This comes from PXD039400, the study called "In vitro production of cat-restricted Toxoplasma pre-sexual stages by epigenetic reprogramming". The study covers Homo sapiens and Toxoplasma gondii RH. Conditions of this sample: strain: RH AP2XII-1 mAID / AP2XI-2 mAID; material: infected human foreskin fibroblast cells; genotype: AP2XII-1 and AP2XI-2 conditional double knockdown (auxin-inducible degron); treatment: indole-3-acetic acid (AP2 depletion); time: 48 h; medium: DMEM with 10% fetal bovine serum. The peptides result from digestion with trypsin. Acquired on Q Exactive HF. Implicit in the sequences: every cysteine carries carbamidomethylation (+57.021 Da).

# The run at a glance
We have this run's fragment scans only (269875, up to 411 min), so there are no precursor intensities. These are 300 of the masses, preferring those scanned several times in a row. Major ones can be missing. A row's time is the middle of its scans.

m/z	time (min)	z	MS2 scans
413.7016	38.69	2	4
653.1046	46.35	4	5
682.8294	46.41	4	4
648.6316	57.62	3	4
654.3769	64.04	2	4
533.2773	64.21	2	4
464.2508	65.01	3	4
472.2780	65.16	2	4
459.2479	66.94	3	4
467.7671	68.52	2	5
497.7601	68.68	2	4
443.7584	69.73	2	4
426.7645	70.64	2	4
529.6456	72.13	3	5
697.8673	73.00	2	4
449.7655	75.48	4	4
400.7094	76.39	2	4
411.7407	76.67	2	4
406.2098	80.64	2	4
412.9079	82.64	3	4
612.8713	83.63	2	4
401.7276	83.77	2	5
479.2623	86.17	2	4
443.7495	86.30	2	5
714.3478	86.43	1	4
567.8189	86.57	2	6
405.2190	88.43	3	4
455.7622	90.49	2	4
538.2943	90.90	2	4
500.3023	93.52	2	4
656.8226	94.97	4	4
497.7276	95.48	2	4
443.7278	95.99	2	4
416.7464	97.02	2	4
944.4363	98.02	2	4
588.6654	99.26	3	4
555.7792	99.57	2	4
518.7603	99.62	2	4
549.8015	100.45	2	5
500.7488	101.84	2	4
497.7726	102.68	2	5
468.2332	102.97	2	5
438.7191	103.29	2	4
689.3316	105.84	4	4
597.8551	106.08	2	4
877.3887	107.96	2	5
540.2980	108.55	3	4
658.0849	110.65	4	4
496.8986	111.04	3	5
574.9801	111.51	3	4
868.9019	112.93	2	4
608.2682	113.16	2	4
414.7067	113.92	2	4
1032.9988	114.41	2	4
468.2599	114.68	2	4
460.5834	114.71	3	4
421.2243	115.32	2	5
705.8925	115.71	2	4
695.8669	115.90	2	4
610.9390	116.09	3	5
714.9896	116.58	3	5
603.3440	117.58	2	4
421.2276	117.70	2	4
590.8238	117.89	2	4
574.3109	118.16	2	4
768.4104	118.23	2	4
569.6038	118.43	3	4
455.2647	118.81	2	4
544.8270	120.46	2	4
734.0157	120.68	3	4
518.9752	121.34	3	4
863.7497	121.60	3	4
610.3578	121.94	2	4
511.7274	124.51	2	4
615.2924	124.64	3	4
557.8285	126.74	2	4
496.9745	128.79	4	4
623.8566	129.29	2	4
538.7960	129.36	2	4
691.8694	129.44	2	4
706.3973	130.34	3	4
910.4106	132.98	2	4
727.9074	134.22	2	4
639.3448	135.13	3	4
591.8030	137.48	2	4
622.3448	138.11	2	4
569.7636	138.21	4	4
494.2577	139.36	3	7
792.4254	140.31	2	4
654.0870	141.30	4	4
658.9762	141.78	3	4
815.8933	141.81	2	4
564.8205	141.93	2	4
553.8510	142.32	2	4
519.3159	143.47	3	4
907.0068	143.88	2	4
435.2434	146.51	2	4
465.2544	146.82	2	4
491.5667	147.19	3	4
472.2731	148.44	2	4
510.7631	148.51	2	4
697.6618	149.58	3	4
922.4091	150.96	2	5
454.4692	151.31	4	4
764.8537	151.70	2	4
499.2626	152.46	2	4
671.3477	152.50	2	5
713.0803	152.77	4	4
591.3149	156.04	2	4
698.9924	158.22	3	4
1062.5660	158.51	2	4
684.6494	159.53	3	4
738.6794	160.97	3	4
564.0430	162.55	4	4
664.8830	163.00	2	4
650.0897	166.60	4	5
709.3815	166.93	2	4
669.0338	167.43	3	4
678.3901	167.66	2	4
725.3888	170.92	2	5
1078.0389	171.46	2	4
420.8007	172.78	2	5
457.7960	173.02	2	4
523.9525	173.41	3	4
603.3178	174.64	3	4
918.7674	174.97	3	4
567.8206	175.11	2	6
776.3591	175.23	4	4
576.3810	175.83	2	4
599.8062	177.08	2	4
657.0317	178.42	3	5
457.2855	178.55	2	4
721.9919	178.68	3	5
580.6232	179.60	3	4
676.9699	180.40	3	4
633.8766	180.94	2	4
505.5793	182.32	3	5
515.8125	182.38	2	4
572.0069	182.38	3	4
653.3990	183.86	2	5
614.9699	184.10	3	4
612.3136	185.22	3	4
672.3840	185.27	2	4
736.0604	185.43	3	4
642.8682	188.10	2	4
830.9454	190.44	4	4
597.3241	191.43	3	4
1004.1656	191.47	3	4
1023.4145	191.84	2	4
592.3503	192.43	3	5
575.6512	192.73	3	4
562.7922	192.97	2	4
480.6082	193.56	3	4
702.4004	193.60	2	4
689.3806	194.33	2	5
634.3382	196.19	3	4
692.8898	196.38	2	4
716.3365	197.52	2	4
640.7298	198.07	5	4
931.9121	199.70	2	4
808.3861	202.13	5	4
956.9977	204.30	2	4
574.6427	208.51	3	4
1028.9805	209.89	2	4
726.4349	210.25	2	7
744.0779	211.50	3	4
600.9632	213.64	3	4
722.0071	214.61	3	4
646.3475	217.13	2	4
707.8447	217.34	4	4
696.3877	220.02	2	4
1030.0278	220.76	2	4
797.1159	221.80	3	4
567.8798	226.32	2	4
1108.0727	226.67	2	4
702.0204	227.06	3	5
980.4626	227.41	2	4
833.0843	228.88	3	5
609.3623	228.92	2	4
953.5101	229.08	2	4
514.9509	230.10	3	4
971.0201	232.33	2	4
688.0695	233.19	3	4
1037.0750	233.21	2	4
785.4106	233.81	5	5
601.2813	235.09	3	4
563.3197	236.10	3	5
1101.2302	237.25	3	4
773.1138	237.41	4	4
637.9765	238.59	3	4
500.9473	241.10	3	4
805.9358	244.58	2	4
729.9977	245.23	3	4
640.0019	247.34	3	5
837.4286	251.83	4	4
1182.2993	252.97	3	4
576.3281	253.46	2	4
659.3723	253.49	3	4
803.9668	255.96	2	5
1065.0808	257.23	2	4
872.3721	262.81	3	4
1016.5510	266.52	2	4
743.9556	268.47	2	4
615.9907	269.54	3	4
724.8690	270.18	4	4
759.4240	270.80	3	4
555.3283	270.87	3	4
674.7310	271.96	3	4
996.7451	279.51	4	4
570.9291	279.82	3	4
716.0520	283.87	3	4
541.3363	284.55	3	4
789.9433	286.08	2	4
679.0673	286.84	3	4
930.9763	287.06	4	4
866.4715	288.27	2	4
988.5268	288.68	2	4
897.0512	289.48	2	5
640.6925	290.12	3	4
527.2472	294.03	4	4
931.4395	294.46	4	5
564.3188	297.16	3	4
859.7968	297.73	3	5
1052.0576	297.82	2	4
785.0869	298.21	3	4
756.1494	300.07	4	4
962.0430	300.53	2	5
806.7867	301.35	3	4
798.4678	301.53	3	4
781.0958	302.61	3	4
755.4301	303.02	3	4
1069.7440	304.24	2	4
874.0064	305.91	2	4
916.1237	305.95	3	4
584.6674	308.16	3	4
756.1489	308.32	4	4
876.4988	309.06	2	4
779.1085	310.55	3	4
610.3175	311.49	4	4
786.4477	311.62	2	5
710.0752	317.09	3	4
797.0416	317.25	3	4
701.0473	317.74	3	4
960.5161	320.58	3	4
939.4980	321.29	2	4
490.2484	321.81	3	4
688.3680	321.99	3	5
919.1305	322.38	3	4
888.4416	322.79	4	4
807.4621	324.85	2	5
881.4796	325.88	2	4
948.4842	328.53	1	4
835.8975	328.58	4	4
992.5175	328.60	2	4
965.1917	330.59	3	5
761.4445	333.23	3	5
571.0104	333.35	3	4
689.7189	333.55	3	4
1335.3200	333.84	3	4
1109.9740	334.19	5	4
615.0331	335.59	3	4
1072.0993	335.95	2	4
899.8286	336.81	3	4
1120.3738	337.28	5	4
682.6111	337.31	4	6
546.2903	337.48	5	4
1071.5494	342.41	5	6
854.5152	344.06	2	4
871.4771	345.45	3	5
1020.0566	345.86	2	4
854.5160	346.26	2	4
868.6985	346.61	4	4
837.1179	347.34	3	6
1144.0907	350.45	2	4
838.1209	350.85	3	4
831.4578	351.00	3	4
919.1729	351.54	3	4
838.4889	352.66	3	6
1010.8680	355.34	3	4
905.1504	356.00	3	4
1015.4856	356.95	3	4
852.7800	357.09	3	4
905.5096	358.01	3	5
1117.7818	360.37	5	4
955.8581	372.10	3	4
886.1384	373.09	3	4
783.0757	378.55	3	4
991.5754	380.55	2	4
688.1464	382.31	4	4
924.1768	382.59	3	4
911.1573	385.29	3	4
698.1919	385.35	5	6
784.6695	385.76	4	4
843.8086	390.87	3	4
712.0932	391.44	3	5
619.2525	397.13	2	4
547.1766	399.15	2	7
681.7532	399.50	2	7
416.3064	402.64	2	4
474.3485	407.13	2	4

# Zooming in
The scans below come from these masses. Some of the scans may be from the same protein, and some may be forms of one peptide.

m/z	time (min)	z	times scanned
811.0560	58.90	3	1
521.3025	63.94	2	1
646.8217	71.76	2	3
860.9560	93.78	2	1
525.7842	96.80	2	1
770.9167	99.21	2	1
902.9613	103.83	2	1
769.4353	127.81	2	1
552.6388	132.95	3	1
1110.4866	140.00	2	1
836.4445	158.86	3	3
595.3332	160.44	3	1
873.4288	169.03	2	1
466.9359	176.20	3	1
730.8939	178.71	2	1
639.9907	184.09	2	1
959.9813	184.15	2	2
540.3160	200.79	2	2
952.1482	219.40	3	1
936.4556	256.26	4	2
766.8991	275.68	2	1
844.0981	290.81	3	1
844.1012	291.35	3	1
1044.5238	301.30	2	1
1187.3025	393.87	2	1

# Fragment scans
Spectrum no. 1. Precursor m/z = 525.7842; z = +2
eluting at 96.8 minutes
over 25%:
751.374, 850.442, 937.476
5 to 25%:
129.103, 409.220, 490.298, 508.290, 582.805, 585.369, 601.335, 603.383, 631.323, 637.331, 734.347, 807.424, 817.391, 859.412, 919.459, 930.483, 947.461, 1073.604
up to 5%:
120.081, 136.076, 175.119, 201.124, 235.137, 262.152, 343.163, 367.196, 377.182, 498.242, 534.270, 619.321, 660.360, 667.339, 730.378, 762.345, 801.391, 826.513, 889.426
Proposed peptide: LSVNEVFSR (confidence 0.99)
Explained peaks: 120.08 = imm. F | 175.12 = y1 | 201.12 = b2 | 262.15 = y2 | 343.16 = int VNE | 409.22 = y3 | 508.29 = y4 | 619.32 = y5-H2O | 637.33 = y5 | 734.35 = y6-NH3 | 751.37 = y6 | 850.44 = y7 | 919.46 = y8-H2O | 937.48 = y8

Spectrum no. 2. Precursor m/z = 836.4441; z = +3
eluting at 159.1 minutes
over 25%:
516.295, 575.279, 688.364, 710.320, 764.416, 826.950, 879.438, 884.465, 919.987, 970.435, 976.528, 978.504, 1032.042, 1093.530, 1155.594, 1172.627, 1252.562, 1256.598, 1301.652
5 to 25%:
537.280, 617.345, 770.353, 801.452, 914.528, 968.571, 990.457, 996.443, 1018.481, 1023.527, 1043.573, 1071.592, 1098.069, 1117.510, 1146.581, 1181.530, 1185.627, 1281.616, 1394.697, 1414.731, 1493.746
Proposed peptide: VVNDQLADANDVERPALELVAQK (confidence 0.90)
Explained peaks: 826.95 = y15²⁺ | 884.47 = y16²⁺ | 919.99 = y17²⁺ | 968.57 = y9 | 976.53 = y18²⁺ | 1098.07 = y20²⁺ | 1146.58 = y21-NH3²⁺
Apparently also in the isolation window: VTYHPDGPEGQAYDVDFTPPFR, 3+, precursor 836.72. Ions: 516.30 = y4 | 617.35 = y5 | 879.44 = y7 | 978.50 = y8 | 996.44 = b9 | 1093.53 = y9 | 1252.56 = b12 | 1256.60 = y10

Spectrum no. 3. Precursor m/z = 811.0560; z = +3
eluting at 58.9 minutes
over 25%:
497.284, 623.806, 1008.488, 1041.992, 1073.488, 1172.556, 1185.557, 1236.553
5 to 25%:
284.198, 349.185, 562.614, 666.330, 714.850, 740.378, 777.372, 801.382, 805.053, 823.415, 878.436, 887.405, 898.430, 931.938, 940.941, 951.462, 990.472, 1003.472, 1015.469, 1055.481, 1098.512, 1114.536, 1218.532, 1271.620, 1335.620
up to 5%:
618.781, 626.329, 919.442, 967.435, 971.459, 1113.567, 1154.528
Proposed peptide: AFSEVPDRAPDSRPEEALDSSR (confidence 0.60); else something else (confidence 0.40)
Explained peaks: 349.19 = y3 | 623.81 = y11²⁺ | 714.85 = b13²⁺ | 777.37 = y7 | 805.05 = prec-H2O³⁺ | 940.94 = y17-NH3²⁺ | 990.47 = y18-NH3²⁺ | 1003.47 = y9 | 1041.99 = b19²⁺ | 1098.51 = y20-NH3²⁺ | 1185.56 = b11

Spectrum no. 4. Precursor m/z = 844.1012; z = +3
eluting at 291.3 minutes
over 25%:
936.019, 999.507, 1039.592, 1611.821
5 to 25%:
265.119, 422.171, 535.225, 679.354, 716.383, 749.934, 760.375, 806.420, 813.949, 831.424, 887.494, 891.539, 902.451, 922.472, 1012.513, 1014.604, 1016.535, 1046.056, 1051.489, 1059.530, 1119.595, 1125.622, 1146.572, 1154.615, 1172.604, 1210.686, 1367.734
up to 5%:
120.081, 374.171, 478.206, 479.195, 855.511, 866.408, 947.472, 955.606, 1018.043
Proposed peptide: EYFGYPFEILVRPSDTLNEIK (confidence 0.90)
Explained peaks: 120.08 = imm. F | 265.12 = a2 | 374.17 = int PFE | 422.17 = b3-H2O | 479.20 = b4-H2O | 806.42 = b13²⁺ | 813.95 = y14²⁺ | 887.49 = y15²⁺ | 902.45 = y8-NH3 | 936.02 = y16²⁺ | 999.51 = y9-NH3 | 1016.54 = y9 | 1046.06 = y18²⁺ | 1119.60 = y19²⁺ | 1154.62 = y10-H2O | 1172.60 = y10 | 1367.73 = y12-NH3 | 1611.82 = b13

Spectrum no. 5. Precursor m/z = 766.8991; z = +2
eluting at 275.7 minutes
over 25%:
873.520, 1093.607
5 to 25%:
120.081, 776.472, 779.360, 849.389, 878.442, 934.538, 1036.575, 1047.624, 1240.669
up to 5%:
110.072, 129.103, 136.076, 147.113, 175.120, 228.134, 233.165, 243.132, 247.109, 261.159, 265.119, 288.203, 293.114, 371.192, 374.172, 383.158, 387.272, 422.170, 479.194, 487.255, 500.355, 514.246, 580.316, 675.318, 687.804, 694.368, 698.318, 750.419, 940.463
Proposed peptide: EYFGYPFEILVR (confidence 0.98)
Explained peaks: 120.08 = imm. F | 136.08 = imm. Y | 175.12 = y1 | 243.13 = int EI | 265.12 = a2 | 293.11 = b2 | 374.17 = int PFE | 387.27 = y3 | 422.17 = b3-H2O | 479.19 = b4-H2O | 487.26 = int PFEI | 500.36 = y4 | 776.47 = y6 | 873.52 = y7 | 1036.58 = y8 | 1093.61 = y9 | 1240.67 = y10

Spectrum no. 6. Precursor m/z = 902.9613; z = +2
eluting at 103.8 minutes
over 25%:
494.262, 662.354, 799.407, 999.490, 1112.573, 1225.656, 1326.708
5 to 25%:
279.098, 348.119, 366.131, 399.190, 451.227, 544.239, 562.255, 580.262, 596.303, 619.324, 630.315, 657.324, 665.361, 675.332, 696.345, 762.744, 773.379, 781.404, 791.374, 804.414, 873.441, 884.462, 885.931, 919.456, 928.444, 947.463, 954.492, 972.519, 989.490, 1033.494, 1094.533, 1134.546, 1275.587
Proposed peptide: YDSITLIAEHPAPYSK (confidence 0.99)
Explained peaks: 279.10 = b2 | 348.12 = b3-H2O | 366.13 = b3 | 494.26 = y4 | 562.26 = b5-H2O | 580.26 = b5 | 662.35 = y6 | 675.33 = b6-H2O | 781.40 = y7-H2O | 799.41 = y7 | 928.44 = y8 | 999.49 = y9 | 1112.57 = y10 | 1225.66 = y11 | 1326.71 = y12

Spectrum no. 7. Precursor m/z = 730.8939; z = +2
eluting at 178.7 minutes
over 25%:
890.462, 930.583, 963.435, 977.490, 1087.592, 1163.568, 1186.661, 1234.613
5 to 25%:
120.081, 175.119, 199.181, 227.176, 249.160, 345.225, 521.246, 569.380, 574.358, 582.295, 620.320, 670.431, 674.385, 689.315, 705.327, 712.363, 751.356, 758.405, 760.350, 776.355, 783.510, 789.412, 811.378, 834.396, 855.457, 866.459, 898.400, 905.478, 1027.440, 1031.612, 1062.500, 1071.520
Proposed peptide: LLAWSTDTIDGLR (confidence 0.99)
Explained peaks: 175.12 = y1 | 199.18 = a2 | 227.18 = b2 | 345.23 = y3 | 582.30 = y10²⁺ | 674.39 = y6 | 789.41 = y7 | 890.46 = y8 | 977.49 = y9 | 1163.57 = y10 | 1234.61 = y11

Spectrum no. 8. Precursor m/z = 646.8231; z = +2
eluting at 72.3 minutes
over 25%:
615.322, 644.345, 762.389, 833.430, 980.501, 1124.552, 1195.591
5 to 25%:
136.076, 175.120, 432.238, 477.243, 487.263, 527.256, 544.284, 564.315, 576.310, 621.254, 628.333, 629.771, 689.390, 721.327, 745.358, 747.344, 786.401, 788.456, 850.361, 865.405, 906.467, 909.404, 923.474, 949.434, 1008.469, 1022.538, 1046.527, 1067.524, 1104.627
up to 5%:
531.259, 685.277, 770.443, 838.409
Proposed peptide: PAGSFAFAGPAGSR (confidence 0.99)
Explained peaks: 175.12 = y1 | 487.26 = y5 | 527.26 = y6-NH3 | 531.26 = b6 | 544.28 = y6 | 615.32 = y7 | 745.36 = y8-NH3 | 762.39 = y8 | 833.43 = y9 | 980.50 = y10 | 1067.52 = y11 | 1124.55 = y12 | 1195.59 = y13

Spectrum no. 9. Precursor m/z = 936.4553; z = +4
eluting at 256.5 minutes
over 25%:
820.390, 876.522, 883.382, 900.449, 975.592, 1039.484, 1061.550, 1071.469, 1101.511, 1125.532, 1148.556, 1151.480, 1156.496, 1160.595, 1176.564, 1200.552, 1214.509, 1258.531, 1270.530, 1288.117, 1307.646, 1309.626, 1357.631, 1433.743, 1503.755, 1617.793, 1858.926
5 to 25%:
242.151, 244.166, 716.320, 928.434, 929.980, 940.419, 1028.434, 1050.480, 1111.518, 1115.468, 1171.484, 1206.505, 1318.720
Proposed peptide: LQQASVSCASHPSGDSSGKPAADADEDVVSFLTALPK (confidence 0.90)
Explained peaks: 242.15 = b2 | 244.17 = y2 | 876.52 = y8 | 928.43 = b9-NH3 | 929.98 = y18²⁺ | 975.59 = y9 | 1039.48 = y31³⁺ | 1101.51 = y33³⁺ | 1318.72 = y12 | 1433.74 = y13 | 1858.93 = y18

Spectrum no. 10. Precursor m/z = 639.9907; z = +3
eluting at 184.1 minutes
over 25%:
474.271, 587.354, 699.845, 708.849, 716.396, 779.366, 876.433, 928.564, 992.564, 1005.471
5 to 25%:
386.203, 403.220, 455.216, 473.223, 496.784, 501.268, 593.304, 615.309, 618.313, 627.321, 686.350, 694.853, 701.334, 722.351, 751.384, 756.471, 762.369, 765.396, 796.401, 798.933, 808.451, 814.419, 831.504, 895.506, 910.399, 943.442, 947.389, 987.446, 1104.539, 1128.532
Proposed peptide: LTEELVEVECELAQQK (confidence 0.90)
Explained peaks: 386.20 = y3-NH3 | 455.22 = b4-H2O | 473.22 = b4 | 474.27 = y4 | 587.35 = y5 | 716.40 = y6 | 779.37 = y13-NH3²⁺ | 796.40 = b7-H2O | 814.42 = b7 | 876.43 = y7 | 987.45 = y8-H2O | 1005.47 = y8 | 1104.54 = y9

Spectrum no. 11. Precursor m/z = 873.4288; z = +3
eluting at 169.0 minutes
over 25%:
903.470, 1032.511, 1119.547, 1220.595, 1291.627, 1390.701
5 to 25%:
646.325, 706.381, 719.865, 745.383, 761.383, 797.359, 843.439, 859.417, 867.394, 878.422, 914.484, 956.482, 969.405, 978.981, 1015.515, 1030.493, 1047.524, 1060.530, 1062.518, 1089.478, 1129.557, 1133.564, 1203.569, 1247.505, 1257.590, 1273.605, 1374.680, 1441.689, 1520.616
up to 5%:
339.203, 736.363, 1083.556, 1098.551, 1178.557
Proposed peptide: IPSDPPEMPVLPSPDFHHYSLNK with an M+1 precursor (confidence 0.60); else something else (confidence 0.40)
Explained peaks: 736.36 = b7 | 761.38 = y6 | 867.39 = b8 | 1257.59 = y10 | 1441.69 = y12

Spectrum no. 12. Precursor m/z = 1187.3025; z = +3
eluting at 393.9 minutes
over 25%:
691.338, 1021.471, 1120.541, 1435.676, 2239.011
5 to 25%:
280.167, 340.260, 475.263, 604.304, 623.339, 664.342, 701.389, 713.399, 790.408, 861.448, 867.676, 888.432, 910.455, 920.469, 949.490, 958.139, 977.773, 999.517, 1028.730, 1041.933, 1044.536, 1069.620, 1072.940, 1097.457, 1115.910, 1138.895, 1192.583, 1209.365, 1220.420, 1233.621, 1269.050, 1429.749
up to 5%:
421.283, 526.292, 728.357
Proposed peptide: LLLFPEPPLLSDASFAPVTIDSLVCAVSEGGVSR with an M+3 precursor (confidence 0.90)
Explained peaks: 340.26 = b3 | 421.28 = int PPLL | 475.26 = y5 | 604.30 = y6 | 623.34 = int PPLLSD | 691.34 = y7 | 790.41 = y8 | 861.45 = y9 | 1021.47 = y10 | 1120.54 = y11 | 1233.62 = y12 | 1435.68 = y14

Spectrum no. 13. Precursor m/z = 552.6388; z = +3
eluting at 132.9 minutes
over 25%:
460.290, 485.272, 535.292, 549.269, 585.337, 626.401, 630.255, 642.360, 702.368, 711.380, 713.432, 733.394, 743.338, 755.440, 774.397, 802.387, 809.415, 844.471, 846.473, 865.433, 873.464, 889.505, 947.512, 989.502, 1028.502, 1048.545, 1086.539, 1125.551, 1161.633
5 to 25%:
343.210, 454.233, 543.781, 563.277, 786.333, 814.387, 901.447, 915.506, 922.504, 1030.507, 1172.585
Proposed peptide: RVESLGCVEGLIPAR (confidence 0.90)
Explained peaks: 343.21 = y3 | 454.23 = b4-H2O | 585.34 = b5 | 626.40 = y6 | 642.36 = b6 | 755.44 = y7 | 774.40 = a7 | 802.39 = b7 | 873.46 = a8 | 901.45 = b8 | 1030.51 = b9

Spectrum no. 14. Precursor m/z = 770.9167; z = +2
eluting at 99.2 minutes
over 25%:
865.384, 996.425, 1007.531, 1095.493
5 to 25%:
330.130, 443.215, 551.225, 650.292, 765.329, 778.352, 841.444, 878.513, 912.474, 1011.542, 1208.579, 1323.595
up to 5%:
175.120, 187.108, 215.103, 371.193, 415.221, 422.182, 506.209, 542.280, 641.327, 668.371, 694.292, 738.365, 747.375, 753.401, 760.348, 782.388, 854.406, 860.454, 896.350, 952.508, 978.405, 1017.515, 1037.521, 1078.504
Proposed peptide: LLESSVASLHDLEK (confidence 0.90)
Explained peaks: 641.33 = y5 | 841.44 = y7 | 912.47 = y8 | 1011.54 = y9
Apparently also in the isolation window: DVDLVMSQVECSR, 2+, precursor 769.36. Ions: 175.12 = y1 | 215.10 = b2 | 330.13 = b3 | 422.18 = y3 | 443.22 = b4 | 542.28 = b5 | 551.23 = y4 | 650.29 = y5 | 778.35 = y6 | 865.38 = y7 | 996.43 = y8 | 1095.49 = y9 | 1208.58 = y10 | 1323.60 = y11

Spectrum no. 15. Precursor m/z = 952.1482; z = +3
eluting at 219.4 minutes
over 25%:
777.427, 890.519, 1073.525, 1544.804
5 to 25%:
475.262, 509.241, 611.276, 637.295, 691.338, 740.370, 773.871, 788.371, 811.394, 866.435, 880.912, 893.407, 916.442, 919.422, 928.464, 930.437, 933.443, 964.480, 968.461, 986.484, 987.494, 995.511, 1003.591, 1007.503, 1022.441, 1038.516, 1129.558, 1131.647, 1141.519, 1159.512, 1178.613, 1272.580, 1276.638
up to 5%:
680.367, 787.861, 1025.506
Proposed peptide: ESSPVSLDLSSHAPGGSDGALLPYLSAAR (confidence 0.90)
Explained peaks: 680.37 = y6 | 777.43 = y7 | 890.52 = y8 | 928.46 = b9 | 1003.59 = y9 | 1131.65 = y11 | 1544.80 = y16

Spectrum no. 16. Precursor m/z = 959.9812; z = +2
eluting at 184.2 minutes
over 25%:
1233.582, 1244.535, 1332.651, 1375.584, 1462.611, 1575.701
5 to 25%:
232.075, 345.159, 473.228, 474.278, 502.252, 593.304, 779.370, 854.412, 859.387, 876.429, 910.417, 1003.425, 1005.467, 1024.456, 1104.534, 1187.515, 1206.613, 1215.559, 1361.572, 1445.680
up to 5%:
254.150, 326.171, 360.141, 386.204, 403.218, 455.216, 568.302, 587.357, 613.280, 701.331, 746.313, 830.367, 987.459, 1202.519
Proposed peptide: LTEELVEVECELAQQK with an M+1 precursor (confidence 0.90)
Explained peaks: 326.17 = b3-H2O | 360.14 = int TEE | 386.20 = y3-NH3 | 455.22 = b4-H2O | 473.23 = b4 | 568.30 = b5-H2O | 587.36 = y5 | 779.37 = y13-NH3²⁺ | 859.39 = y7-NH3 | 876.43 = y7 | 987.46 = y8-H2O | 1005.47 = y8 | 1104.53 = y9 | 1215.56 = y10-H2O | 1233.58 = y10 | 1332.65 = y11

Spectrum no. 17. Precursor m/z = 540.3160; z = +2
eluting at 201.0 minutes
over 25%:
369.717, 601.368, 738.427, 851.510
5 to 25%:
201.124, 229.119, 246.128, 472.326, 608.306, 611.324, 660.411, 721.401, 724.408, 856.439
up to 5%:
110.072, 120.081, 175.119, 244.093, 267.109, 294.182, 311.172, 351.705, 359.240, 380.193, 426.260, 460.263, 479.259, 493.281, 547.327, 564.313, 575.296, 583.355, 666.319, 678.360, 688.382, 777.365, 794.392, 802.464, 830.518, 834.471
Proposed peptide: DLIHEILAR (confidence 0.99)
Explained peaks: 110.07 = imm. H | 175.12 = y1 | 201.12 = a2 | 229.12 = b2 | 267.11 = int HE | 359.24 = y3 | 369.72 = y6²⁺ | 380.19 = int IHE | 426.26 = y7²⁺ | 472.33 = y4 | 479.26 = b4 | 493.28 = int LIHE | 583.36 = y5-H2O | 601.37 = y5 | 608.31 = b5 | 738.43 = y6 | 834.47 = b7 | 851.51 = y7

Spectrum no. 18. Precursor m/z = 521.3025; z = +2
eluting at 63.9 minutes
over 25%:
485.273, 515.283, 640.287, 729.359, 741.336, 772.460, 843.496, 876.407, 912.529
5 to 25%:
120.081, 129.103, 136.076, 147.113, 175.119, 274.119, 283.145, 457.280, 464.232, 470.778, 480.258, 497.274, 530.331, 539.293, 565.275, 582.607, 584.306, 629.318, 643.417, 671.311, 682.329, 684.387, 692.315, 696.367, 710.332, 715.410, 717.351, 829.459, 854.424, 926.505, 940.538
Proposed peptide: TPAELQAALK (confidence 0.99)
Explained peaks: 129.10 = y1-H2O | 147.11 = y1 | 470.78 = y9²⁺ | 530.33 = y5 | 643.42 = y6 | 772.46 = y7 | 843.50 = y8

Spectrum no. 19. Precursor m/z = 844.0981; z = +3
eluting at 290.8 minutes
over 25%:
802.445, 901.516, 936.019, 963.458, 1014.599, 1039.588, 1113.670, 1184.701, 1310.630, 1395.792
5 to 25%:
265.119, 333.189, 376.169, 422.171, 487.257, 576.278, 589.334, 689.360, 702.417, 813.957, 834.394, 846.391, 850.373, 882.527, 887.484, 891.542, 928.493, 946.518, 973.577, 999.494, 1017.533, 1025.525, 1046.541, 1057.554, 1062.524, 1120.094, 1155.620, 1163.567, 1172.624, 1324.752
The same precursor as scan 4. Recurring here: that scan's y10, y14²⁺, y15²⁺ and y16²⁺.
Proposed peptide: EYFGYPFEILVRPSDTLNEIK (confidence 0.90)
Explained peaks: 265.12 = a2 | 422.17 = b3-H2O | 487.26 = int PFEI | 813.96 = y14²⁺ | 887.48 = y15²⁺ | 936.02 = y16²⁺ | 999.49 = y9-NH3 | 1017.53 = y17²⁺ | 1062.52 = b18-H2O²⁺ | 1155.62 = y10-NH3 | 1172.62 = y10
Apparently also in the isolation window: LLAGM[Oxidation]AVLVLLQDGTR, 2+, precursor 843.49. Ions: 333.19 = y3 | 689.36 = y6 | 802.45 = y7 | 1184.70 = y11

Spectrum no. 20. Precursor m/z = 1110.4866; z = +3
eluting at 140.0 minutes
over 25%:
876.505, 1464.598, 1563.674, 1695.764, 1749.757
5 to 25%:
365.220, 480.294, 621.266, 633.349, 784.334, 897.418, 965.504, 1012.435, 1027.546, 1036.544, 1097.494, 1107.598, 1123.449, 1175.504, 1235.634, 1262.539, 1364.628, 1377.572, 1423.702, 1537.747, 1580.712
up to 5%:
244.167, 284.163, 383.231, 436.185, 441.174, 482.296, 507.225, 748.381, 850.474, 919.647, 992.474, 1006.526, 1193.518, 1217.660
Proposed peptide: AVSGAGADLECADGDATADSEEDEDPWIHVPK with an M+2 precursor (confidence 0.60); else something else (confidence 0.40)
Explained peaks: 244.17 = y2 | 480.29 = y4 | 633.35 = int PWIHV | 876.51 = y7 | 1364.63 = y11 | 1563.67 = y13-NH3 | 1580.71 = y13 | 1695.76 = y14 | 1749.76 = y15-NH3

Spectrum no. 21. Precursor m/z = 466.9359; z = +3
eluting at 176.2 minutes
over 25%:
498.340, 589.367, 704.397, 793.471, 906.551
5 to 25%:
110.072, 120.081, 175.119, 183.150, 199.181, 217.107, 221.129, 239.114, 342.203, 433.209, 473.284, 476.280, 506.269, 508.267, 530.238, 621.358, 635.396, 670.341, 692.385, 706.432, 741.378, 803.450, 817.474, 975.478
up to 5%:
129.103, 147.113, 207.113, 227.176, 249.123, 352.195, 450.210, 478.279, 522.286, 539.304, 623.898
Proposed peptide: TFFPLSAHPLIR (confidence 0.99)
Explained peaks: 110.07 = imm. H | 120.08 = imm. F | 175.12 = y1 | 199.18 = int LI-CO | 221.13 = a2 | 227.18 = int LI | 249.12 = b2 | 498.34 = y4 | 506.27 = int PLSAH | 635.40 = y5 | 706.43 = y6 | 793.47 = y7 | 906.55 = y8

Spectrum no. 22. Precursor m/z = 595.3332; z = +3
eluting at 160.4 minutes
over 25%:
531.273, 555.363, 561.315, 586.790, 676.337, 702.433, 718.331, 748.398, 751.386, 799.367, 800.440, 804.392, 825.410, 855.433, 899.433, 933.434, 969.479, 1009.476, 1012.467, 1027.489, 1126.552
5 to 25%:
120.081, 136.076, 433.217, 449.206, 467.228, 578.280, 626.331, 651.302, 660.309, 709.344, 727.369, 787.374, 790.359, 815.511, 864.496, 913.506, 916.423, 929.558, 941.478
Proposed peptide: RLDGPSTQNLFAVPLR (confidence 0.90)
Explained peaks: 120.08 = imm. F | 555.36 = y5 | 626.33 = b6 | 702.43 = y6 | 727.37 = b7 | 815.51 = y7 | 855.43 = b8 | 929.56 = y8 | 941.48 = a9 | 969.48 = b9

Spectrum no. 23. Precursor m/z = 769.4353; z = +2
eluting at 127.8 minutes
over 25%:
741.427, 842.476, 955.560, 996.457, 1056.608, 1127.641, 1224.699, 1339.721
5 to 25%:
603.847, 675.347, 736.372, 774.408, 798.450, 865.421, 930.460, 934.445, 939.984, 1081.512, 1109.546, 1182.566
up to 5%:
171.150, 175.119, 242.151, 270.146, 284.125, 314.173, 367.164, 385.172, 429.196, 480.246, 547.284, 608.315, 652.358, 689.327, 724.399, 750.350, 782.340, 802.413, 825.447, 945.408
Proposed peptide: VVDPATLTPVQLER (confidence 0.99)
Explained peaks: 171.15 = a2 | 175.12 = y1 | 242.15 = int QL | 270.15 = int PAT | 284.13 = int DPA | 314.17 = b3 | 385.17 = int DPAT | 603.85 = y11-H2O²⁺ | 724.40 = y6-NH3 | 741.43 = y6 | 825.45 = y7-NH3 | 842.48 = y7 | 955.56 = y8 | 1056.61 = y9 | 1127.64 = y10 | 1224.70 = y11 | 1339.72 = y12

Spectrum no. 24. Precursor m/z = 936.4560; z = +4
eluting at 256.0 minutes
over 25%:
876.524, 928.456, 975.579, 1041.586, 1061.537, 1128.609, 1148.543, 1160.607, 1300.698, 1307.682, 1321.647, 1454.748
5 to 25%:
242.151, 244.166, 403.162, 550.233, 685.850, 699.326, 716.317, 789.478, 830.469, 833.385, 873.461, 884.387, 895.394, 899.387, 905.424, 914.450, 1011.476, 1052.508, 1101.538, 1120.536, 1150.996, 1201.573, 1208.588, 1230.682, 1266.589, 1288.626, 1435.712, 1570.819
The same precursor as scan 9. The peaks in common include that scan's b2, y2, y8 and y9.
Proposed peptide: LQQASVSCASHPSGDSSGKPAADADEDVVSFLTALPK (confidence 0.60); else something else (confidence 0.40)
Explained peaks: 242.15 = b2 | 244.17 = y2 | 789.48 = y7 | 876.52 = y8 | 975.58 = y9 | 1101.54 = y33³⁺ | 1266.59 = b12 | 1300.70 = y12-H2O

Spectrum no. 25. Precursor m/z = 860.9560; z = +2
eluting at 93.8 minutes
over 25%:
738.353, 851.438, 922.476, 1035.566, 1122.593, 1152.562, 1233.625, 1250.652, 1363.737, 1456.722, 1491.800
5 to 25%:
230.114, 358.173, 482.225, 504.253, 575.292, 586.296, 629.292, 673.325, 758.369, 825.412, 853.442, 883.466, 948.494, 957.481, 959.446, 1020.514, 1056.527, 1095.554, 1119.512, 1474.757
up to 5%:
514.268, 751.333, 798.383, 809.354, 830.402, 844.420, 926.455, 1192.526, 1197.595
Proposed peptide: TQQIQSLALYAGQSGR (confidence 0.99)
Explained peaks: 230.11 = b2 | 358.17 = b3 | 504.25 = y5 | 575.29 = y6 | 738.35 = y7 | 851.44 = y8 | 853.44 = b8-NH3 | 922.48 = y9 | 1035.57 = y10 | 1122.59 = y11 | 1233.63 = y12-NH3 | 1250.65 = y12 | 1363.74 = y13 | 1474.76 = y14-NH3 | 1491.80 = y14
Apparently also in the isolation window: KAELQMEEPFGEEAAAEKEGDEHPLSPGEQR, 4+, precursor 860.41. Ions: 586.30 = y5 | 673.33 = y6 | 883.47 = y8 | 959.45 = b8

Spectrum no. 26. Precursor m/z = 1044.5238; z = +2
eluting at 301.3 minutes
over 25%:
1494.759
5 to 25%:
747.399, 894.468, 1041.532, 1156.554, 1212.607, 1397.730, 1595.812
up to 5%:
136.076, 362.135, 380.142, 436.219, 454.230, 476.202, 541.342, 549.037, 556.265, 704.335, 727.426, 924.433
Proposed peptide: ESYLTPLQDFFPTISSSR (confidence 0.99)
Explained peaks: 136.08 = imm. Y | 362.14 = b3-H2O | 380.14 = b3 | 436.22 = y4 | 454.23 = int PLQD | 747.40 = y7 | 894.47 = y8 | 1041.53 = y9 | 1156.55 = y10 | 1397.73 = y12 | 1494.76 = y13 | 1595.81 = y14

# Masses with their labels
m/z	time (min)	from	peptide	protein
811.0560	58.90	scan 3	AFSEVPDRAPDSRPEEALDSSR (uncertain)	TMEM119, if the peptide is right
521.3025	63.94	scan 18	TPAELQAALK	Phosphohistidine phosphatase (V4ZC85)
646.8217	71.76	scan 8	PAGSFAFAGPAGSR	Ubiquitin carboxyl-terminal hydrolase family 2 protein (A0A7J6KAF6)
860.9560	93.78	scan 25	TQQIQSLALYAGQSGR	Ubiquitin carboxyl-terminal hydrolase family 2 protein (A0A7J6KAF6)
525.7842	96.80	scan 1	LSVNEVFSR	Ubiquitin carboxyl-terminal hydrolase family 2 protein (A0A7J6KAF6)
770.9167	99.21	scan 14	LLESSVASLHDLEK	Ubiquitin carboxyl-terminal hydrolase family 2 protein (A0A7J6KAF6)
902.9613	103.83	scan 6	YDSITLIAEHPAPYSK	Ubiquitin carboxyl-terminal hydrolase family 2 protein (A0A7J6KAF6)
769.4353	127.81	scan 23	VVDPATLTPVQLER	Ubiquitin carboxyl-terminal hydrolase family 2 protein (A0A7J6KAF6)
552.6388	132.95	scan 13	RVESLGCVEGLIPAR	Ubiquitin carboxyl-terminal hydrolase family 2 protein (A0A7J6KAF6)
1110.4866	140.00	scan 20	AVSGAGADLECADGDATADSEEDEDPWIHVPK with an M+2 precursor (uncertain)	Ubiquitin carboxyl-terminal hydrolase family 2 protein (A0A7J6KAF6), if the peptide is right
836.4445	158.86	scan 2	VVNDQLADANDVERPALELVAQK	Phosphohistidine phosphatase (V4ZC85)
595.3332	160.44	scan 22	RLDGPSTQNLFAVPLR	Ubiquitin carboxyl-terminal hydrolase family 2 protein (A0A7J6KAF6)
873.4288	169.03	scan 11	IPSDPPEMPVLPSPDFHHYSLNK with an M+1 precursor (uncertain)	Ubiquitin carboxyl-terminal hydrolase family 2 protein (A0A7J6KAF6), if the peptide is right
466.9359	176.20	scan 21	TFFPLSAHPLIR	3-hydroxyisobutyryl-CoA hydrolase-like protein 2, mitochondrial (A0A125YR85)
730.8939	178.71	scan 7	LLAWSTDTIDGLR	3-hydroxyisobutyryl-CoA hydrolase-like protein 2, mitochondrial (A0A125YR85)
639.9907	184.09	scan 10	LTEELVEVECELAQQK	Phosphohistidine phosphatase (V4ZC85)
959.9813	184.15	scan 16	LTEELVEVECELAQQK with an M+1 precursor	Phosphohistidine phosphatase (V4ZC85)
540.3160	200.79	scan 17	DLIHEILAR	Ubiquitin carboxyl-terminal hydrolase family 2 protein (A0A7J6KAF6)
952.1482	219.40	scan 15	ESSPVSLDLSSHAPGGSDGALLPYLSAAR	Ubiquitin carboxyl-terminal hydrolase family 2 protein (A0A7J6KAF6)
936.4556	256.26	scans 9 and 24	LQQASVSCASHPSGDSSGKPAADADEDVVSFLTALPK	Phosphohistidine phosphatase (V4ZC85)
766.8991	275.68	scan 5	EYFGYPFEILVR	Ubiquitin carboxyl-terminal hydrolase family 2 protein (A0A7J6KAF6)
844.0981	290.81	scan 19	EYFGYPFEILVRPSDTLNEIK	Ubiquitin carboxyl-terminal hydrolase family 2 protein (A0A7J6KAF6)
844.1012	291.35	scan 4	EYFGYPFEILVRPSDTLNEIK	Ubiquitin carboxyl-terminal hydrolase family 2 protein (A0A7J6KAF6)
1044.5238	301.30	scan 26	ESYLTPLQDFFPTISSSR	3-hydroxyisobutyryl-CoA hydrolase-like protein 2, mitochondrial (A0A125YR85)
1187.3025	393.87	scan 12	LLLFPEPPLLSDASFAPVTIDSLVCAVSEGGVSR with an M+3 precursor	Ubiquitin carboxyl-terminal hydrolase family 2 protein (A0A7J6KAF6)

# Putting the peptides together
- Scans 1, 4, 5, 6, 8, 12, 13, 14, 15, 17, 19, 22, 23 and 25: 13 peptides of Ubiquitin carboxyl-terminal hydrolase family 2 protein (TGRH88_014170, A0A7J6KAF6, Toxoplasma gondii). These scans cover residues 1620-1648, 1873-1906, 1922-1930, 1950-1963, 1982-1995, 2038-2052, 2064-2072, 2128-2173, 2205-2225 and 2266-2281 of its 2291 residues. Scans 11 and 20 may belong here too.
- Scans 2, 9, 10, 16 and 18: 4 peptides of Phosphohistidine phosphatase (BN1205_053370, V4ZC85, Toxoplasma gondii). These scans cover residues 166-214 and 236-272 of its 386 residues. Scan 24 may belong here too.
- Scans 7, 21 and 26: 3 peptides of 3-hydroxyisobutyryl-CoA hydrolase-like protein 2, mitochondrial (BN1205_013680, A0A125YR85, Toxoplasma gondii). These scans cover residues 572-584, 610-627 and 657-668 of its 716 residues.